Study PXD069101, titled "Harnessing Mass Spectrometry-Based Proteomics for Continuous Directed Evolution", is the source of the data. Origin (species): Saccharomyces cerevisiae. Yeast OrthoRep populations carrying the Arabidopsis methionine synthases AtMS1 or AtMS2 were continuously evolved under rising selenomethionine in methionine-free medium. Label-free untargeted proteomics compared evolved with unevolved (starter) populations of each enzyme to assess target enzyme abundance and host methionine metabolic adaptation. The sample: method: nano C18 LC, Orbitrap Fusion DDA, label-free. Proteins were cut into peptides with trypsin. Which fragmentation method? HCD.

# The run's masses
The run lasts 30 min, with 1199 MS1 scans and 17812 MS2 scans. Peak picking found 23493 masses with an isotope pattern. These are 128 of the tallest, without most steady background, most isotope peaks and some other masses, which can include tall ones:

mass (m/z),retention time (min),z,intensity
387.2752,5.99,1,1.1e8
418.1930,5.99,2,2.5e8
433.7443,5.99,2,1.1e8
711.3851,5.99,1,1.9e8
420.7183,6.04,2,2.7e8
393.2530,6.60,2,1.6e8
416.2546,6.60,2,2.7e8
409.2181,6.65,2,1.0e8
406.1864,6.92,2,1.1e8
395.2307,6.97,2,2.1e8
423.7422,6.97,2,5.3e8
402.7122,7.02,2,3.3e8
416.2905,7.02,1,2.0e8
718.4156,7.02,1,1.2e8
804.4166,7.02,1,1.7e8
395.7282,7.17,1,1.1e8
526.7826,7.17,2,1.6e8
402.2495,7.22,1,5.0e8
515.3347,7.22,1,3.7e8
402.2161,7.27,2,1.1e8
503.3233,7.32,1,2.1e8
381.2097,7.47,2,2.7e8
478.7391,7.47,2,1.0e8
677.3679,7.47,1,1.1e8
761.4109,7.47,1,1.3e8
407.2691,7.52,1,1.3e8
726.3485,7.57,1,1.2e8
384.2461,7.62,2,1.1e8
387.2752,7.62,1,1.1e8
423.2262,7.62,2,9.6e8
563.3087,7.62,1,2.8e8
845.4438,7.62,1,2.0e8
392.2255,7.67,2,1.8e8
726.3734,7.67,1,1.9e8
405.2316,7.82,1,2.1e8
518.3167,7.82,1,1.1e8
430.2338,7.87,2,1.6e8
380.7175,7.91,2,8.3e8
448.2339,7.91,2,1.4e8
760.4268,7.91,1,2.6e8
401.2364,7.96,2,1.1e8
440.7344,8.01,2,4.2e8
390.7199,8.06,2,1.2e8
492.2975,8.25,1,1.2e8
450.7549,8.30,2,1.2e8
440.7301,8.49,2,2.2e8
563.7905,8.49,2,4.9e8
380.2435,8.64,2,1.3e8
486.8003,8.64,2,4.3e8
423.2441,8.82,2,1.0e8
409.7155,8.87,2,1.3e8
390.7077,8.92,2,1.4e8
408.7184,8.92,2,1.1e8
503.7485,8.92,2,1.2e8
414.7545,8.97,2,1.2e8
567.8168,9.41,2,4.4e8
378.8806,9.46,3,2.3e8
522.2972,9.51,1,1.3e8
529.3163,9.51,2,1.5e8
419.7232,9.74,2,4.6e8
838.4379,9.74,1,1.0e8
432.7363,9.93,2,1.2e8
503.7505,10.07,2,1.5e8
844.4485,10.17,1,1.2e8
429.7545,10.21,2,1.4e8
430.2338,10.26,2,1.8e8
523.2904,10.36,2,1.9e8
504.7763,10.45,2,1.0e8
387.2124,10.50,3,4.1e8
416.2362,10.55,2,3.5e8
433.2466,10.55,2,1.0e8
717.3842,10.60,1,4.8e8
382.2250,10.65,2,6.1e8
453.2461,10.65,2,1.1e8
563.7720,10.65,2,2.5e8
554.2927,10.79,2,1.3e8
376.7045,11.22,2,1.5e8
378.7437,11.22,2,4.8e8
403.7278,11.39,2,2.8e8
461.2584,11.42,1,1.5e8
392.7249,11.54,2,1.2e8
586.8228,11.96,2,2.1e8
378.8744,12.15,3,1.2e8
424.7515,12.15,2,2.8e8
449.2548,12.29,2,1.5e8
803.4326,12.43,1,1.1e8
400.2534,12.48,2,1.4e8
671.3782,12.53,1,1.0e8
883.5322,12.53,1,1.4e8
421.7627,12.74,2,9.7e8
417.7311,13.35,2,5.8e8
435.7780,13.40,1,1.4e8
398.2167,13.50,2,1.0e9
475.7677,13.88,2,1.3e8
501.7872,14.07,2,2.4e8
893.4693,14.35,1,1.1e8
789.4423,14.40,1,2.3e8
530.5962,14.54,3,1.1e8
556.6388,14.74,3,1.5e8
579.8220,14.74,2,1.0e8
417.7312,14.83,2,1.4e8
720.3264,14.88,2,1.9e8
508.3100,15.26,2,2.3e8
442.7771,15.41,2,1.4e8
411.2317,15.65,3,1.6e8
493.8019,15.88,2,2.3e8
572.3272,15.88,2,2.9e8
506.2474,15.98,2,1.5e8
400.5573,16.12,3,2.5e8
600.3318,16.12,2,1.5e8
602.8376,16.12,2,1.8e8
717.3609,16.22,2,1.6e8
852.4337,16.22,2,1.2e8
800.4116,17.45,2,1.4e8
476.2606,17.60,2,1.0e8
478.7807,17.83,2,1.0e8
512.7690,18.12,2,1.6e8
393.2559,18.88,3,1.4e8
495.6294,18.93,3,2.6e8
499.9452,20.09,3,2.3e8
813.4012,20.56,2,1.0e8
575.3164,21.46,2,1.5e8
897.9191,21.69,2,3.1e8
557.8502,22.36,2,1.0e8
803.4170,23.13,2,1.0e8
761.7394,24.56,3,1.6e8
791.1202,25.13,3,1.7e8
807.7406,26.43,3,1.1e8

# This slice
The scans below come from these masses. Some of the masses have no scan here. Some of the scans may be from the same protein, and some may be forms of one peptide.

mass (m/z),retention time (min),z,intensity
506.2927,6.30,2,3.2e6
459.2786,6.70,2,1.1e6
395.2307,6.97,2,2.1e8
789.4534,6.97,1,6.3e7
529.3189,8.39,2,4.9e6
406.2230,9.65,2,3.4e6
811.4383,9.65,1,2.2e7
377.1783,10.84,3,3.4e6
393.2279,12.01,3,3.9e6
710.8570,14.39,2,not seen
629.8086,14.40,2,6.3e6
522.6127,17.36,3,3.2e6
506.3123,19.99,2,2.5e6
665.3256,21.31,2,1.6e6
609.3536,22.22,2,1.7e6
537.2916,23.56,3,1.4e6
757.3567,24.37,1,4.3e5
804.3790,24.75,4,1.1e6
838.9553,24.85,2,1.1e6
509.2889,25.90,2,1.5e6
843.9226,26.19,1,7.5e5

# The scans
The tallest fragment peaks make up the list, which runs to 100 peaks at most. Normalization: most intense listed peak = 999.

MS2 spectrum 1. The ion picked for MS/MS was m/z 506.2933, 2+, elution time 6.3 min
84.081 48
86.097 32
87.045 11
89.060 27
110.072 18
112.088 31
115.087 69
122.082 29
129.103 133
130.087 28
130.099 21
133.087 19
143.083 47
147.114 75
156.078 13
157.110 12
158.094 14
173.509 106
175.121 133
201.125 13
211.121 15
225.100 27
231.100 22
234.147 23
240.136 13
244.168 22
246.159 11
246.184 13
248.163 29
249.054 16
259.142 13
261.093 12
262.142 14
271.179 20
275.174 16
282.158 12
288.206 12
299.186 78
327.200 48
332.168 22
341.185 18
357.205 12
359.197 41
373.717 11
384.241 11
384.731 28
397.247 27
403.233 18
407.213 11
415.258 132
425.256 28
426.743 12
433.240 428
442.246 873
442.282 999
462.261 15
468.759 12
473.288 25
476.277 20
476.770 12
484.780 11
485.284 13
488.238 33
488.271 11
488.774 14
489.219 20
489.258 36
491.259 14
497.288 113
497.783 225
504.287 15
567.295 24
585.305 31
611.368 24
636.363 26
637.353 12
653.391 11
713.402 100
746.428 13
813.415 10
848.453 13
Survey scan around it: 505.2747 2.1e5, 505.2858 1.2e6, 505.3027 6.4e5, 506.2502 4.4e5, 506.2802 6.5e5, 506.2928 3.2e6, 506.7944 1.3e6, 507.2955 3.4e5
Annotated peaks:
84.081  Imm-K-NH3
112.088  Imm-R-NH3
115.087  a2
129.103  y1-H2O
130.087  y1-NH3
143.083  b2
147.114  y1
262.142  y2
282.158  b3-NH3
299.186  b3
327.200  b6++
341.185  y3-H2O
357.205  y6++
359.197  y3
426.743  y7-NH3++
433.240  b8++
462.261  y8-NH3++
497.288  b5
497.783  precursor-NH3++
567.295  int PTRPD
636.363  b6-NH3
653.391  b6
713.402  y6
848.453  b8-NH3
Best match: AARPTRPDK, 0.99
Protein: Large ribosomal subunit protein eL15A (RPL15A, P05748) (or a close relative)

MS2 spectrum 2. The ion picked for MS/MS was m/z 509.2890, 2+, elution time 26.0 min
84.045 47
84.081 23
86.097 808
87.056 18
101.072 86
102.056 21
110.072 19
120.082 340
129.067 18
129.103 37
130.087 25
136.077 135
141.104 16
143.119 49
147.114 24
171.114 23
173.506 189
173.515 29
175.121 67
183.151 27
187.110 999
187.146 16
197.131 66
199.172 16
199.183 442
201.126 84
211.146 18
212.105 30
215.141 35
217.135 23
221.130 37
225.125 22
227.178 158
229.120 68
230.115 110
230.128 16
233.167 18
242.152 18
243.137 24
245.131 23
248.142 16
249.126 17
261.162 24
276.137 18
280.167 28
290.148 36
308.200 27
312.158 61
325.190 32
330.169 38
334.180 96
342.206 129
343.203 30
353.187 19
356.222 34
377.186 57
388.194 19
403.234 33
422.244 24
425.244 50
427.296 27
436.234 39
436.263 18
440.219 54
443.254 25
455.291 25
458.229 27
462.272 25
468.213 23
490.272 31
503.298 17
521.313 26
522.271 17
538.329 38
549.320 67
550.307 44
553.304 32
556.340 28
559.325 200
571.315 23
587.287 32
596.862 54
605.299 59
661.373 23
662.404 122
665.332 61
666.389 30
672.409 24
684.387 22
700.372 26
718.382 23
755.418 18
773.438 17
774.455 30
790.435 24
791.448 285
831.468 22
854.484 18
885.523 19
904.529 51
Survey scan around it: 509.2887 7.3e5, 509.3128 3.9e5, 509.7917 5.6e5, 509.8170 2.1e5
Annotated peaks:
84.045  Imm-Q-NH3
86.097  Imm-L/I
101.072  Imm-Q
120.082  Imm-F
187.110  y2
187.146  int LT-CO
197.131  int LT-H2O
199.183  a2
201.126  int ID-CO
212.105  int TQ-H2O
215.141  int LT
217.135  int FP-CO
227.178  b2
229.120  int ID
230.115  int TQ
245.131  int FP
248.142  int QF-CO
276.137  int QF
312.158  int DLT-H2O
325.190  int LTQ-H2O
330.169  int DLT
334.180  y3
342.206  b3
343.203  int LTQ
377.186  int TQF
427.296  a4
443.254  int IDLT
455.291  b4
458.229  int DLTQ
490.272  int LTQF
538.329  b5-H2O
556.340  b5
666.389  b6-H2O
831.468  b7
Best match: LIDLTQFPA, 0.98
Protein: Pyruvate decarboxylase isozyme 1 (PDC1, P06169) (or a close relative)

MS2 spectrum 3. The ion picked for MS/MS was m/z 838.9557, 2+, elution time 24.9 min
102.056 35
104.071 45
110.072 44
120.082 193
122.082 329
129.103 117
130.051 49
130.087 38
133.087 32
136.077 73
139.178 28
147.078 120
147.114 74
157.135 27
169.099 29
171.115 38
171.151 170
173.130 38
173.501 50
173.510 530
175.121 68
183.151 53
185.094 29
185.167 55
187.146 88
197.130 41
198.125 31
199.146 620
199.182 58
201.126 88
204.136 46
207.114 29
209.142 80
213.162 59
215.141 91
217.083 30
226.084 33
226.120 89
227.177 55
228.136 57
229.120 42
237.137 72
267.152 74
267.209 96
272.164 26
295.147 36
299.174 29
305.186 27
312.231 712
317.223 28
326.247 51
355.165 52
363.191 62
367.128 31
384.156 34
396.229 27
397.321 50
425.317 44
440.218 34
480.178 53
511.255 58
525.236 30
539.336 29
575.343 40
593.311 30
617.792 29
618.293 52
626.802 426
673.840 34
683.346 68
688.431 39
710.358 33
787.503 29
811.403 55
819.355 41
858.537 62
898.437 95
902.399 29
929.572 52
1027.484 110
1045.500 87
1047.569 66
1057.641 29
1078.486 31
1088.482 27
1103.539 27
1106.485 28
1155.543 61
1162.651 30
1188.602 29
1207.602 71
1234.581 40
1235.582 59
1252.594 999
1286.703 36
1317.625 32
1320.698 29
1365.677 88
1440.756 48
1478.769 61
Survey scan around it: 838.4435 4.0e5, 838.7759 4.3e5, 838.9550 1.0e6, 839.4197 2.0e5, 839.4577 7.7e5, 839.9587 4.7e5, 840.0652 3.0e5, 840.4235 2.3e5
Annotated peaks:
102.056  Imm-E
120.082  Imm-F
129.103  y1-H2O
130.087  y1-NH3
147.114  y1
171.151  a2
185.167  int VL-CO
198.125  int PQ-CO
199.146  b2
199.182  int LL-CO
213.162  int VL
217.083  int ES
226.120  int PQ
227.177  int LL
312.231  b3
326.247  int VLL
355.165  int PQE
397.321  a4
425.317  b4
617.792  y10-H2O++
618.293  y10-NH3++
626.802  y10++
683.346  y11++
710.358  y5
811.403  y6
898.437  y7
1027.484  y8
1155.543  y9
1234.581  y10-H2O
1235.582  y10-NH3
1252.594  y10
1365.677  y11
1478.769  y12
Best match: VVLLPQESTFETWK, 0.99
Protein: Phosphopantetheine adenylyltransferase (CAB4, P53332)

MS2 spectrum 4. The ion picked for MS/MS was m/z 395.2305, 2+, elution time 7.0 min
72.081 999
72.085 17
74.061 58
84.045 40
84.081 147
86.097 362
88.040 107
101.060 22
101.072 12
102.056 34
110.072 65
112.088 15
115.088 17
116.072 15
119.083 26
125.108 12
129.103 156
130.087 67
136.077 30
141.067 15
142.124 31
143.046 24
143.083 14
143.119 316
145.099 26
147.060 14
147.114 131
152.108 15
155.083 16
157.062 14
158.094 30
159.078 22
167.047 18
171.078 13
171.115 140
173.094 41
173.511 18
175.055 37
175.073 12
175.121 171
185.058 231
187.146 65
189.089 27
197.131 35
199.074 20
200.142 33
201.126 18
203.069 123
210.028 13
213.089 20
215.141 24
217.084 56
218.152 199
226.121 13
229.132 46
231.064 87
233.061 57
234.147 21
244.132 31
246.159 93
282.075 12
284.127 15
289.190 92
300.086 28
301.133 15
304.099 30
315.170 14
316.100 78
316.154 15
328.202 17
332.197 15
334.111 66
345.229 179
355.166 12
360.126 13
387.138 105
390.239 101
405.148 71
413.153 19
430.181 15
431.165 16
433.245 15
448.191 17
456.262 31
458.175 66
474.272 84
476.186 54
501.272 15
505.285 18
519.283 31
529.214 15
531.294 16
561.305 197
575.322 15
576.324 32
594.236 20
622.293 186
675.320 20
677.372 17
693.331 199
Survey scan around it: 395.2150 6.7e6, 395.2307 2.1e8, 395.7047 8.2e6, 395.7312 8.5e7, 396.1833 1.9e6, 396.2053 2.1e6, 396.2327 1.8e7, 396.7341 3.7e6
Annotated peaks:
74.061  Imm-T
84.081  Imm-K-NH3
86.097  Imm-L/I
129.103  y1-H2O
130.087  y1-NH3
147.114  y1
187.146  a2
197.131  b2-H2O
200.142  y2-H2O
201.126  y2-NH3
215.141  b2
218.152  y2
244.132  y5-NH3++
315.170  y3-NH3
332.197  y3
433.245  y4
575.322  y6
Best match: LTAATNAK, 0.98
Protein: Pyruvate decarboxylase isozyme 1 (PDC1, P06169) (or a close relative)

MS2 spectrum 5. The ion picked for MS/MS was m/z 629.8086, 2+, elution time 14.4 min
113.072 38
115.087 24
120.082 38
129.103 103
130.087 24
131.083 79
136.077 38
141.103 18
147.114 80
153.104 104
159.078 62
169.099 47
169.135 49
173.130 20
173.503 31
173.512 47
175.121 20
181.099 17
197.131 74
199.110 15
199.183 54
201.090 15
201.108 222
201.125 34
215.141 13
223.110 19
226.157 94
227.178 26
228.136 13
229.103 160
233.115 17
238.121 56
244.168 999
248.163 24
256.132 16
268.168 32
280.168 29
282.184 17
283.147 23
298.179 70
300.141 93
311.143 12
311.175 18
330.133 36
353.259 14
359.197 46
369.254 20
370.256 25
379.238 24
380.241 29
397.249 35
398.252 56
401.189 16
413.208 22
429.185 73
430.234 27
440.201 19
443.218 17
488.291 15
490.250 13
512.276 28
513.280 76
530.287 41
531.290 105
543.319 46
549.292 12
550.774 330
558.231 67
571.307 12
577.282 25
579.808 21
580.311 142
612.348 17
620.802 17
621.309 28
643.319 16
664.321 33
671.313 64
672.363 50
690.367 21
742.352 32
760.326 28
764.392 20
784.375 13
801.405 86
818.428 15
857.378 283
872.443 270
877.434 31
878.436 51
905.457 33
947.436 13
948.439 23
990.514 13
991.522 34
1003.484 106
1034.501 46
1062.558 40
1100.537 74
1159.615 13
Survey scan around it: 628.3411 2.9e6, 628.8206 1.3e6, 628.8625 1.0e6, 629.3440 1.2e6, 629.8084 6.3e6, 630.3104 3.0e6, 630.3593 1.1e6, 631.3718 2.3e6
Annotated peaks:
129.103  y1-H2O
130.087  y1-NH3
131.083  a2
147.114  y1
159.078  b2
181.099  int TP-H2O
199.110  int TP
201.090  int AE
201.108  int PM-CO
226.157  y2-H2O
228.136  a3
229.103  int PM
238.121  b3-H2O
244.168  y2
256.132  b3
300.141  int PMA
330.133  int AEE
359.197  y3
401.189  int TPMA
413.208  y4-NH3
429.185  int PMAE
430.234  y4
440.201  b5-H2O
443.218  int AEEL
543.319  y5
550.774  y10++
558.231  int PMAEE
620.802  precursor-H2O++
671.313  int PMAEEL
672.363  y6
784.375  y7-NH3
801.405  y7
872.443  y8
1003.484  y9
1100.537  y10
Best match: GTPMAEELADPK, 0.99
Protein: Biotin synthase, mitochondrial (BIO2, P32451)

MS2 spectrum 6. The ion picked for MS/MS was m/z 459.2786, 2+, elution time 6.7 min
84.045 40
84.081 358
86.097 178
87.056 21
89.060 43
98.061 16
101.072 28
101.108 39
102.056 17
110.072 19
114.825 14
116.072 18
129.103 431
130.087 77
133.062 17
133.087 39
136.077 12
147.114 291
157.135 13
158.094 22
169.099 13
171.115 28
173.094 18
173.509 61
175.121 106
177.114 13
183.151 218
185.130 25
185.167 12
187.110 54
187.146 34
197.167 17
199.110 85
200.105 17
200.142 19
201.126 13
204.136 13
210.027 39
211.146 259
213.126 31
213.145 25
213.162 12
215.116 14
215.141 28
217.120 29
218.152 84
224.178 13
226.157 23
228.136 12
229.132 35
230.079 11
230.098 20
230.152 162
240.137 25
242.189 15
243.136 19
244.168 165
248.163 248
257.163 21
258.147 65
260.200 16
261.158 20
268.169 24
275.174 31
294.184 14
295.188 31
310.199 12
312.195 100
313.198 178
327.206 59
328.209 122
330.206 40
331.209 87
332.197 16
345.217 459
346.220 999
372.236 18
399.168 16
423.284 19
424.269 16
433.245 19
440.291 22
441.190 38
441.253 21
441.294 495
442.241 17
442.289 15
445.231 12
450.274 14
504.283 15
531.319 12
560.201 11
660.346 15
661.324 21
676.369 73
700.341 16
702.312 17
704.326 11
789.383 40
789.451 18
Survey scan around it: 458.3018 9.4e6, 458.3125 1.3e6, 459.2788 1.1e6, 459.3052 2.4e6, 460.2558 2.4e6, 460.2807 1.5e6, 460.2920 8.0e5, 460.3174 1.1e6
Against scan 4, this peptide measures about 128.10 Da heavier. Shared peaks include scan 4's y1, y2, y3 and y4.
Annotated peaks:
84.081  Imm-K-NH3
86.097  Imm-L/I
87.056  Imm-N
101.108  a1
129.103  y1-H2O
130.087  y1-NH3
147.114  y1
200.142  y2-H2O
201.126  y2-NH3
218.152  y2
224.178  b2-H2O
242.189  b2
332.197  y3
433.245  y4
450.274  precursor-H2O++
504.283  y5
676.369  y7
789.451  y8
Best match: KLTAATNAK, 0.90
Protein: Pyruvate decarboxylase isozyme 1 (PDC1, P06169)

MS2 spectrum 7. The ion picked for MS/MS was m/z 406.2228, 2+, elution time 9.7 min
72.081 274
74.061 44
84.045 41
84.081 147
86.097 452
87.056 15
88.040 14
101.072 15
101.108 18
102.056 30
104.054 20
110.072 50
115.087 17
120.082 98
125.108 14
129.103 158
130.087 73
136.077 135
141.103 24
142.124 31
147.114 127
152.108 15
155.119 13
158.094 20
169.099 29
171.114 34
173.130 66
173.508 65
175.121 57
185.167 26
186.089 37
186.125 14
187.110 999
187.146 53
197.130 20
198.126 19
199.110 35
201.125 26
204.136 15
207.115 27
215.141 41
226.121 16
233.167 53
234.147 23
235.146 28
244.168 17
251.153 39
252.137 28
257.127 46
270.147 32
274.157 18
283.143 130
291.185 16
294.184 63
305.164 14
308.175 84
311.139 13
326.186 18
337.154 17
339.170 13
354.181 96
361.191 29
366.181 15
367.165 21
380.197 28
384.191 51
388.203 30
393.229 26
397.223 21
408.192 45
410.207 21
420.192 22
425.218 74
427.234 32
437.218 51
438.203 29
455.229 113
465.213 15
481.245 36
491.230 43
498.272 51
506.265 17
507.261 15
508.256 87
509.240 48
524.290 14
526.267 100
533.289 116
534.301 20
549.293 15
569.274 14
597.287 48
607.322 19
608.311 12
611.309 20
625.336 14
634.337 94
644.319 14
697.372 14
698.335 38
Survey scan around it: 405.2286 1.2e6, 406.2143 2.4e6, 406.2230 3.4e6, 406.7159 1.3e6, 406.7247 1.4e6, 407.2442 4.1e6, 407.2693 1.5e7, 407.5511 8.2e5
Annotated peaks:
72.081  Imm-V
74.061  a1
87.056  Imm-N
169.099  y2-H2O
171.114  a2
187.110  y2
199.110  b2
252.137  b3-H2O
257.127  int ANA
270.147  b3
283.143  int PAN
354.181  int PANA
366.181  b4-H2O
367.165  b4-NH3
384.191  b4
425.218  int PANAA
427.234  a5
437.218  b5-H2O
438.203  b5-NH3
455.229  b5
498.272  a6
508.256  b6-H2O
509.240  b6-NH3
524.290  int PANAAV
526.267  b6
607.322  b7-H2O
608.311  b7-NH3
625.336  b7
Best match: TPANAAVPA, 0.99
Protein: Pyruvate decarboxylase isozyme 1 (PDC1, P06169)

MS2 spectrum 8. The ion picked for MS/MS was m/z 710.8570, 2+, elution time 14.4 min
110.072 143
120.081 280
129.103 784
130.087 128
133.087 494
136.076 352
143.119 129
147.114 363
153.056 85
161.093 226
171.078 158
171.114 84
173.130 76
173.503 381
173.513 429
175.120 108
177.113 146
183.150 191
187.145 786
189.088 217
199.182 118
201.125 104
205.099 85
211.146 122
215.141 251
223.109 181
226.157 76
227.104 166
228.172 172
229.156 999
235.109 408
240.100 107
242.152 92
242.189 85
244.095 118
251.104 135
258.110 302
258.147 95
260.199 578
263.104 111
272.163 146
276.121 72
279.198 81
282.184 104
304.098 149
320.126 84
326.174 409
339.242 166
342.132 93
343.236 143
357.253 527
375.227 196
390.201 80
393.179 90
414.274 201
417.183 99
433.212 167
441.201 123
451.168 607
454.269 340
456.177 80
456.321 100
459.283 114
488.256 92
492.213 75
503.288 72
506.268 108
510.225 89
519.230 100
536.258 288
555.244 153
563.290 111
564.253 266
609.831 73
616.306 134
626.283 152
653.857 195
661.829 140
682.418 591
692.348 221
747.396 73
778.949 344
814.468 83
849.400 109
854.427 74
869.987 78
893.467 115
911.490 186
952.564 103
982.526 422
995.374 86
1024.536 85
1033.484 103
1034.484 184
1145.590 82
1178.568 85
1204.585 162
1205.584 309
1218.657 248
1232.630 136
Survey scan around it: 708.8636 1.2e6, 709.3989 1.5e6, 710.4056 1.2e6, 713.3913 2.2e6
Annotated peaks:
136.076  Imm-Y
161.093  a2
171.078  b2-H2O
189.088  b2
211.146  y2-H2O
229.156  y2
258.110  b3-H2O
276.121  b3
326.174  int PEV
339.242  y3-H2O
342.132  int DPE
357.253  y3
441.201  int DPEV
454.269  int PEVK
456.177  int NDPE
456.321  y4
492.213  b5-H2O
510.225  b5
682.418  y6
911.490  y8
982.526  y9
1145.590  y10
1232.630  y11
Best match: TSSYANDPEVKPL, 0.99
Protein: Histidinol-phosphate aminotransferase (HIS5, P07172)

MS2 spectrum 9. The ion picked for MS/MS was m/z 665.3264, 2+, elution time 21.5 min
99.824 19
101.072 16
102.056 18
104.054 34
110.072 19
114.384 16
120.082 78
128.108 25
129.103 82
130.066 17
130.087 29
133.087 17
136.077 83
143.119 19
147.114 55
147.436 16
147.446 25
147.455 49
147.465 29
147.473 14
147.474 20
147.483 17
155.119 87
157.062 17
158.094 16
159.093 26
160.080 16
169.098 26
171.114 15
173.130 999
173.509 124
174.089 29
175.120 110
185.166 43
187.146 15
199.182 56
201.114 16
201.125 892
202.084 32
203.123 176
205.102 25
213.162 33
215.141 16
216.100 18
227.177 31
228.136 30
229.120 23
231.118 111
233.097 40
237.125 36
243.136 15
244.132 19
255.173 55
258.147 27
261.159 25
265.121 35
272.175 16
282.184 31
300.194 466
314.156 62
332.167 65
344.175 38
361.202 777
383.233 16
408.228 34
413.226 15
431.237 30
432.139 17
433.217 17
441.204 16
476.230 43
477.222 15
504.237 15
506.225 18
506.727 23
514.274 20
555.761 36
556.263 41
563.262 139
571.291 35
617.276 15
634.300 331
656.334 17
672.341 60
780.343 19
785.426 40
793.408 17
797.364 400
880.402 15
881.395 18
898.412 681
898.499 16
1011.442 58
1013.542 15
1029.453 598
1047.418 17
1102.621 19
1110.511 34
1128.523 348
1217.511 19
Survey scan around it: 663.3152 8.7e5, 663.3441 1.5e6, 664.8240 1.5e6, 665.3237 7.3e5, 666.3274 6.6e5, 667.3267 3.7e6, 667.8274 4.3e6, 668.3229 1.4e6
Annotated peaks:
120.082  Imm-F
129.103  y1-H2O
130.087  y1-NH3
136.077  Imm-Y
147.114  y1
174.089  a2
202.084  b2
244.132  y2-NH3
261.159  y2
408.228  y3
432.139  b4
571.291  y4
672.341  y5
785.426  y6
1013.542  y8
Best match: NSDDLITYFNK, 0.90
Protein: Increased recombination centers protein 21 (IRC21, Q04772)

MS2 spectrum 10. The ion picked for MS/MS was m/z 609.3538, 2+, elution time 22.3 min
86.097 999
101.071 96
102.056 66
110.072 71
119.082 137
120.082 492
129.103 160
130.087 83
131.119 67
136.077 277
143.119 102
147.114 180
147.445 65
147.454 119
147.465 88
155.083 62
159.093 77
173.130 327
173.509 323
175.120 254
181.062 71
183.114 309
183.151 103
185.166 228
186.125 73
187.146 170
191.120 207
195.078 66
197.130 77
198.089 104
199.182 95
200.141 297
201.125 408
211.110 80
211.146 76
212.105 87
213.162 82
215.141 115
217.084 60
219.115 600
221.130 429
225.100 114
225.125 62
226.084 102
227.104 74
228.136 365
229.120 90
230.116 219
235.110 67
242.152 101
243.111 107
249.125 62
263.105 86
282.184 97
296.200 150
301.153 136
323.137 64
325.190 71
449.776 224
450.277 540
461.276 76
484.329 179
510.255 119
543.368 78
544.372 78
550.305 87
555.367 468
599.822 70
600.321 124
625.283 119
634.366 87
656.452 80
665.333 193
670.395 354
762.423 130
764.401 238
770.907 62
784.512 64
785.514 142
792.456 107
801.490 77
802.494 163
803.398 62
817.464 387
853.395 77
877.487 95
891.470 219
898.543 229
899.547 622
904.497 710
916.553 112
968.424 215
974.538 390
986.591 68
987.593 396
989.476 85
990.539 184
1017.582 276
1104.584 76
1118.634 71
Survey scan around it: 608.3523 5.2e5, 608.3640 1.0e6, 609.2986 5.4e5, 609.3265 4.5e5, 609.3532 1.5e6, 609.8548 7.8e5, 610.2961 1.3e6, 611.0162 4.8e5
Annotated peaks:
86.097  Imm-L/I
120.082  Imm-F
173.130  a2
175.120  y1
183.114  b2-H2O
201.125  b2
296.200  b3-H2O
484.329  y4
555.367  y5
670.395  y6
817.464  y7
904.497  y8
1017.582  y9
1118.634  y10
Best match: VTLSFDAPVIR, 0.99
Protein: Ribosomal RNA small subunit methyltransferase NEP1 (EMG1, Q06287)

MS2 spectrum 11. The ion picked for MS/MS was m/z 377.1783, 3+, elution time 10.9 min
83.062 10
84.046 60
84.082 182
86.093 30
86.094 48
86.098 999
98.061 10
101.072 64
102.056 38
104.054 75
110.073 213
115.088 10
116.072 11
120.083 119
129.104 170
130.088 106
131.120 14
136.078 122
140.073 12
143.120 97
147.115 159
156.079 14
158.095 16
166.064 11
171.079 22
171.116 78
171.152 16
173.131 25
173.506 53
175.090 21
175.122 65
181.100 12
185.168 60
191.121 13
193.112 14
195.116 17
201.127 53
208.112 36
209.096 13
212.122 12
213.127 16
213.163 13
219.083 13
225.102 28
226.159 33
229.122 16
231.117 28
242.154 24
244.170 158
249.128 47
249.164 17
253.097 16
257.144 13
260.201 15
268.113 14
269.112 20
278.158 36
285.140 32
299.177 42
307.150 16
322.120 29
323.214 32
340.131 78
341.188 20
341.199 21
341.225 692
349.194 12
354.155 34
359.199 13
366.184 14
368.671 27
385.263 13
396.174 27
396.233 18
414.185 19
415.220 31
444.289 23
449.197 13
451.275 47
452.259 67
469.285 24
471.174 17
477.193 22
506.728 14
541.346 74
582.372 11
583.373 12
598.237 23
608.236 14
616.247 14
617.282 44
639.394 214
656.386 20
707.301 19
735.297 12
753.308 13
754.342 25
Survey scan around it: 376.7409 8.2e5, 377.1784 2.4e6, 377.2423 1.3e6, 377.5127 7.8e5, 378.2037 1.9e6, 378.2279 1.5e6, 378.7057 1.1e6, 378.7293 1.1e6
Annotated peaks:
84.046  Imm-E-H2O
84.082  Imm-K-NH3
102.056  Imm-E
104.054  Imm-M
110.073  Imm-H
120.083  Imm-F
129.104  y1-H2O
130.088  y1-NH3
147.115  y1
201.127  a2
208.112  y3++
229.122  b2
278.158  y2
368.671  y6-H2O++
415.220  y3
506.728  y8-H2O++
617.282  y5
754.342  y6
Best match: VEFHSDHMK, 0.80
Protein: Pyruvate decarboxylase isozyme 1 (PDC1, P06169), if the peptide is right

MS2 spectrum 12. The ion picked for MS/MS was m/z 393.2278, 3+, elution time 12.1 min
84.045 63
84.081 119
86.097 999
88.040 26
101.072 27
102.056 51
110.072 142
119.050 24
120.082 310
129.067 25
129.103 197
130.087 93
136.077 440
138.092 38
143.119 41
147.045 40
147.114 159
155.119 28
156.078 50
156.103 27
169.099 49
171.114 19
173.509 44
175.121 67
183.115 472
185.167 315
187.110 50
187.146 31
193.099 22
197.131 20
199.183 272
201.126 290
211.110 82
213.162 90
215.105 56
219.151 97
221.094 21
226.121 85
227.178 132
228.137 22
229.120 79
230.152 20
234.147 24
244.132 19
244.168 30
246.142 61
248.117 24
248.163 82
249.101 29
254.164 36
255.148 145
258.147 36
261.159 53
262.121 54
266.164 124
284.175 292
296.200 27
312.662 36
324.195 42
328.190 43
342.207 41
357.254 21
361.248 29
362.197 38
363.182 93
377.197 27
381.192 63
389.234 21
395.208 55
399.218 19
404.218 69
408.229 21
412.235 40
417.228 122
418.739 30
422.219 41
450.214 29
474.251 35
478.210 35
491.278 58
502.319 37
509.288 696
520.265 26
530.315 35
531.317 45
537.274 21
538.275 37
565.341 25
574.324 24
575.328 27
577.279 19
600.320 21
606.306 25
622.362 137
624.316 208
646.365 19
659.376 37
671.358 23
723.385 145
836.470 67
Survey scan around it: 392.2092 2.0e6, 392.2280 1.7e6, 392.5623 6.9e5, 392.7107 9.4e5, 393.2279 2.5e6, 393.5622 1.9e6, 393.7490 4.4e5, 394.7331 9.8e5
Annotated peaks:
84.045  Imm-E-H2O
84.081  Imm-K-NH3
86.097  Imm-L/I
88.040  Imm-D
101.072  Imm-Q
102.056  a1
110.072  Imm-H
129.103  y1-H2O
130.087  y1-NH3
147.114  y1
185.167  int VI-CO
187.110  int VD-CO
199.183  int IL-CO
201.126  a2
211.110  b2-H2O
213.162  int VI
215.105  int VD
226.121  int PQ
227.178  int IL
229.120  b2
255.148  y4++
266.164  y2-H2O
284.175  y2
312.662  y5++
324.195  b3-H2O
328.190  int LVD
342.207  b3
362.197  y6++
363.182  int PQH
395.208  y3-NH3
412.235  y3
418.739  y7++
478.210  int DPQH
491.278  y4-H2O
509.288  y4
606.306  y5-H2O
624.316  y5
723.385  y6
836.470  y7
Best match: EVILVDPQHK, 0.99
Protein: Large ribosomal subunit protein eL15A (RPL15A, P05748) (or a close relative)

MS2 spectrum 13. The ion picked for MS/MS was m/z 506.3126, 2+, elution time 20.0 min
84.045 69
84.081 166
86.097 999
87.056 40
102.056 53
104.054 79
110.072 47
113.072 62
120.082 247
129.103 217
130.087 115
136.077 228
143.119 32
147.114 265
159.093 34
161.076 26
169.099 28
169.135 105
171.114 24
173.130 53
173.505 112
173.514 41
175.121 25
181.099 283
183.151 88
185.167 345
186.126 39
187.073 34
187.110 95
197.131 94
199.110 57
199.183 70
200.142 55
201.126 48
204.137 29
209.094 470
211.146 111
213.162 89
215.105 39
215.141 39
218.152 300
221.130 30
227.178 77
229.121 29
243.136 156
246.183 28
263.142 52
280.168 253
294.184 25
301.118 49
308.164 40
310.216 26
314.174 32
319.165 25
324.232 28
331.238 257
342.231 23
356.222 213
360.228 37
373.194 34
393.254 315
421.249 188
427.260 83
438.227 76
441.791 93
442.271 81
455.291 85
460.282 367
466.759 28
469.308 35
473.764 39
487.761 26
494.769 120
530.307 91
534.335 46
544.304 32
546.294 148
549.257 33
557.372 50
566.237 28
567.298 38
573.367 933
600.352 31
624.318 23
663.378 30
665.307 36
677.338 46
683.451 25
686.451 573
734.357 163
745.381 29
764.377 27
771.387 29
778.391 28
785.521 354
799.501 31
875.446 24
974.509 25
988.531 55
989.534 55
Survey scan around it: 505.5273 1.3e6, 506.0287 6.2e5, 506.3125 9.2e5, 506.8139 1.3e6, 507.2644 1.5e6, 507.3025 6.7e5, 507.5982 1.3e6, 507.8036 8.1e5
Annotated peaks:
84.045  Imm-E-H2O
84.081  Imm-K-NH3
86.097  Imm-L/I
102.056  a1
129.103  y1-H2O
130.087  y1-NH3
147.114  y1
169.135  int PV-CO
185.167  int VI-CO
197.131  int PV
199.110  a2
199.183  int IL-CO
200.142  y2-H2O
201.126  y2-NH3
209.094  b2-H2O
213.162  int VI
215.141  int LE-CO
218.152  y2
227.178  int IL
243.136  int LE
308.164  b3-H2O
310.216  int PVI
314.174  int EIA
331.238  y3
356.222  int ILE
421.249  b4-H2O
427.260  int LEIA
441.791  y8++
442.271  y4-H2O
455.291  int VILE
460.282  y4
469.308  int ILEI
534.335  b5-H2O
573.367  y5
663.378  b6-H2O
686.451  y6
785.521  y7
Best match: EPVILEIAK, 0.99
Protein: Glycerol 2-dehydrogenase (NADP(+)) (GCY1, P14065)

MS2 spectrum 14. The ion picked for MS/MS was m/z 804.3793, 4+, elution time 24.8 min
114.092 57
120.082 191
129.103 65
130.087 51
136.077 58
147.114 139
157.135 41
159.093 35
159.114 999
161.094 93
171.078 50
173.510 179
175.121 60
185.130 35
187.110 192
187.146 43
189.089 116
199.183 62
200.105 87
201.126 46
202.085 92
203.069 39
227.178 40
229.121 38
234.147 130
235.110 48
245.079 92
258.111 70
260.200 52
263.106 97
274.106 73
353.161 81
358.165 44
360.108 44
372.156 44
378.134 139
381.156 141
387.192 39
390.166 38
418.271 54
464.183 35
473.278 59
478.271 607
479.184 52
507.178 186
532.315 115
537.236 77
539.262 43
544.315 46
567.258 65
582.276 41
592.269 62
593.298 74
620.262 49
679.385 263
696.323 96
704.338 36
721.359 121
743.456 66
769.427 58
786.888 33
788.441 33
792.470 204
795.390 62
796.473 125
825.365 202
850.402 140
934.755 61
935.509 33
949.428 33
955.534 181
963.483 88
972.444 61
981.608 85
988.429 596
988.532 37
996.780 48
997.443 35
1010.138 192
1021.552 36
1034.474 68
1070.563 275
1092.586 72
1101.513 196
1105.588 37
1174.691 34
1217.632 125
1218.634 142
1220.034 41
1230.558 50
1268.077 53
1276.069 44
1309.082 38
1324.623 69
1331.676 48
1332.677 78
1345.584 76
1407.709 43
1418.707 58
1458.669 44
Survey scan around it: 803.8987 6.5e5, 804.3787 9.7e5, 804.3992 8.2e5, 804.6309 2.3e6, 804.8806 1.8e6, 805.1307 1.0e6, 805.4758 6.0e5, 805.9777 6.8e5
Annotated peaks: no ion series assigned
Best match: none found

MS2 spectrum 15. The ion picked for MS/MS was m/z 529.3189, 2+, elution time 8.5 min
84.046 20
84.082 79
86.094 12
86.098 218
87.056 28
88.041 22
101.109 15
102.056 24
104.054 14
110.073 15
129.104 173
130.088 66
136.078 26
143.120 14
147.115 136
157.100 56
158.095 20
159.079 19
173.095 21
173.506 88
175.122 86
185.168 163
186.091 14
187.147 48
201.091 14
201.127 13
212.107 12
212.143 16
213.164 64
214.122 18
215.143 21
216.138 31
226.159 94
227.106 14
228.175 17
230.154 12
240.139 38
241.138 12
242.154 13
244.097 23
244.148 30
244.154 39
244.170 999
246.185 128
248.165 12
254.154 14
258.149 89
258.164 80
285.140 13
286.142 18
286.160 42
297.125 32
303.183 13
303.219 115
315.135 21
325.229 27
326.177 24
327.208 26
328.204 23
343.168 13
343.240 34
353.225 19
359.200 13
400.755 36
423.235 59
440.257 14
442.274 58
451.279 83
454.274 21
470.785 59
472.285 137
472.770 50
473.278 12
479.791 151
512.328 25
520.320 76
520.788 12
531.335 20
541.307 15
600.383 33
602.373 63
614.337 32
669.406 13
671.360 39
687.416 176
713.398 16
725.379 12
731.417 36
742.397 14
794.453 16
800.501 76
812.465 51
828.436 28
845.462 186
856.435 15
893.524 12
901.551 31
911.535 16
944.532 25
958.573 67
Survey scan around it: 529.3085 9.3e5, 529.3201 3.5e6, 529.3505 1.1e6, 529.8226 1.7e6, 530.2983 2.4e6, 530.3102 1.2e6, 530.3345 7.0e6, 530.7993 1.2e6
Annotated peaks:
84.046  Imm-E-H2O
84.082  Imm-K-NH3
86.098  Imm-L/I
101.109  Imm-K
102.056  Imm-E
129.104  a2
130.088  y1-NH3
147.115  y1
157.100  b2
228.175  y2-H2O
230.154  a3
240.139  b3-H2O
246.185  y2
258.149  b3
326.177  int PEV
353.225  b4-H2O
359.200  int GTLS
400.755  y7++
440.257  b5-H2O
442.274  y8-H2O++
451.279  y8++
454.274  y4-H2O
470.785  y9-H2O++
472.285  y4
479.791  y9++
520.320  precursor-H2O++
600.383  y5
669.406  y6-H2O
687.416  y6
794.453  b8-H2O
800.501  y7
812.465  b8
893.524  b9-H2O
901.551  y8
911.535  b9
958.573  y9
Best match: VGTLSKPEVK, 0.99
Protein: Pyruvate decarboxylase isozyme 1 (PDC1, P06169)

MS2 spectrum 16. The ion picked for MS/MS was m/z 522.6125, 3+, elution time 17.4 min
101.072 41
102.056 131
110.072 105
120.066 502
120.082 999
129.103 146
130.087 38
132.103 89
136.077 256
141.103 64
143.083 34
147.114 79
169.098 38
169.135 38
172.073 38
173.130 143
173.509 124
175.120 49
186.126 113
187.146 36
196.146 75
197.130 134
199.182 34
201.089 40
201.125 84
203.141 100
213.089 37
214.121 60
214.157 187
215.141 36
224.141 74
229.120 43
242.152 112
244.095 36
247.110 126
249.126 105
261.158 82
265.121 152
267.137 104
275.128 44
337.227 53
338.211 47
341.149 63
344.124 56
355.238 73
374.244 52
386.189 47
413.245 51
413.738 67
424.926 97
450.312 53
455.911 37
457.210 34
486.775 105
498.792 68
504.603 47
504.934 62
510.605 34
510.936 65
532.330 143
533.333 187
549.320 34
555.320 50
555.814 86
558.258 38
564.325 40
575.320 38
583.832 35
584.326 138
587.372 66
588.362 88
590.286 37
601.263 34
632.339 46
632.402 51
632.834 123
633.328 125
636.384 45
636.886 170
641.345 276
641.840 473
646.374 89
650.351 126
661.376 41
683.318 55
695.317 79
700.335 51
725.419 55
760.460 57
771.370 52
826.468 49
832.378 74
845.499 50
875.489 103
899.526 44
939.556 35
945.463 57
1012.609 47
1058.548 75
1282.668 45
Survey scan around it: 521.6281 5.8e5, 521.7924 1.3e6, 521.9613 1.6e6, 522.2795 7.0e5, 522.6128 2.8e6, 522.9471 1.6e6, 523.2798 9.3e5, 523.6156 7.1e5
Annotated peaks:
101.072  a1
102.056  y1-H2O
110.072  Imm-H
120.066  y1
120.082  Imm-F
172.073  int GN
187.146  int TL-CO
197.130  int TL-H2O
214.157  a2
215.141  int TL
224.141  b2-H2O
242.152  b2
249.126  y2-H2O
267.137  y2
275.128  int HH
337.227  b3-H2O
338.211  b3-NH3
344.124  int GNGD
355.238  b3
413.245  b7-H2O++
413.738  b7-NH3++
450.312  b4-H2O
498.792  b9-NH3++
555.320  b10-H2O++
555.814  b10-NH3++
564.325  b10++
583.832  b11-H2O++
584.326  b11-NH3++
587.372  b5-H2O
588.362  b5-NH3
641.345  b12-H2O++
641.840  b12-NH3++
650.351  b12++
725.419  b6-NH3
826.468  b7-NH3
939.556  b8-NH3
1282.668  b12-NH3
Best match: QLLLHHTLGNGDFT, 0.85
Protein: Pyruvate decarboxylase isozyme 1 (PDC1, P06169) (or a close relative)

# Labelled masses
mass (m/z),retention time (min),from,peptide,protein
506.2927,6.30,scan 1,AARPTRPDK,RPL15A (or a close relative)
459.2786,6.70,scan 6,KLTAATNAK,PDC1
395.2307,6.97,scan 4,LTAATNAK,PDC1 (or a close relative)
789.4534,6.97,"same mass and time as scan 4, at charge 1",LTAATNAK,PDC1 (or a close relative)
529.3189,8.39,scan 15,VGTLSKPEVK,PDC1
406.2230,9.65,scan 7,TPANAAVPA,PDC1
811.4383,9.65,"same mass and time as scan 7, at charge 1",TPANAAVPA,PDC1
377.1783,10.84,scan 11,VEFHSDHMK (uncertain),"PDC1, if the peptide is right"
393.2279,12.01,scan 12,EVILVDPQHK,RPL15A (or a close relative)
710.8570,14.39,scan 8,TSSYANDPEVKPL,HIS5
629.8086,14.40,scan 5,GTPMAEELADPK,BIO2
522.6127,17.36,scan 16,QLLLHHTLGNGDFT,PDC1 (or a close relative)
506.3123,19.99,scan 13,EPVILEIAK,GCY1
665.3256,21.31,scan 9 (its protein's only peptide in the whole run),NSDDLITYFNK,IRC21 (rests on one peptide)
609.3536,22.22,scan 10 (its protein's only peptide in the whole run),VTLSFDAPVIR,EMG1 (rests on one peptide)
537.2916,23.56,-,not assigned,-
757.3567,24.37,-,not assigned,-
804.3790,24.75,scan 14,not assigned,-
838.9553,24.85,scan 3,VVLLPQESTFETWK,CAB4
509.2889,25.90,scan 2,LIDLTQFPA,PDC1 (or a close relative)
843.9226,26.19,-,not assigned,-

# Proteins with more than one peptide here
- Scans 1 and 12: 2 peptides of Large ribosomal subunit protein eL15A (RPL15A, P05748). These scans cover residues 39-47 and 131-140 of its 204 residues. Each could also come from a close relative.
- Scans 2, 4, 6, 7, 15 and 16: 6 peptides of Pyruvate decarboxylase isozyme 1 (PDC1, P06169). These scans cover residues 110-123, 234-242, 264-273, 353-361 and 554-562 of its 563 residues. 3 of the peptides could also come from a close relative. Scan 11 may belong here too.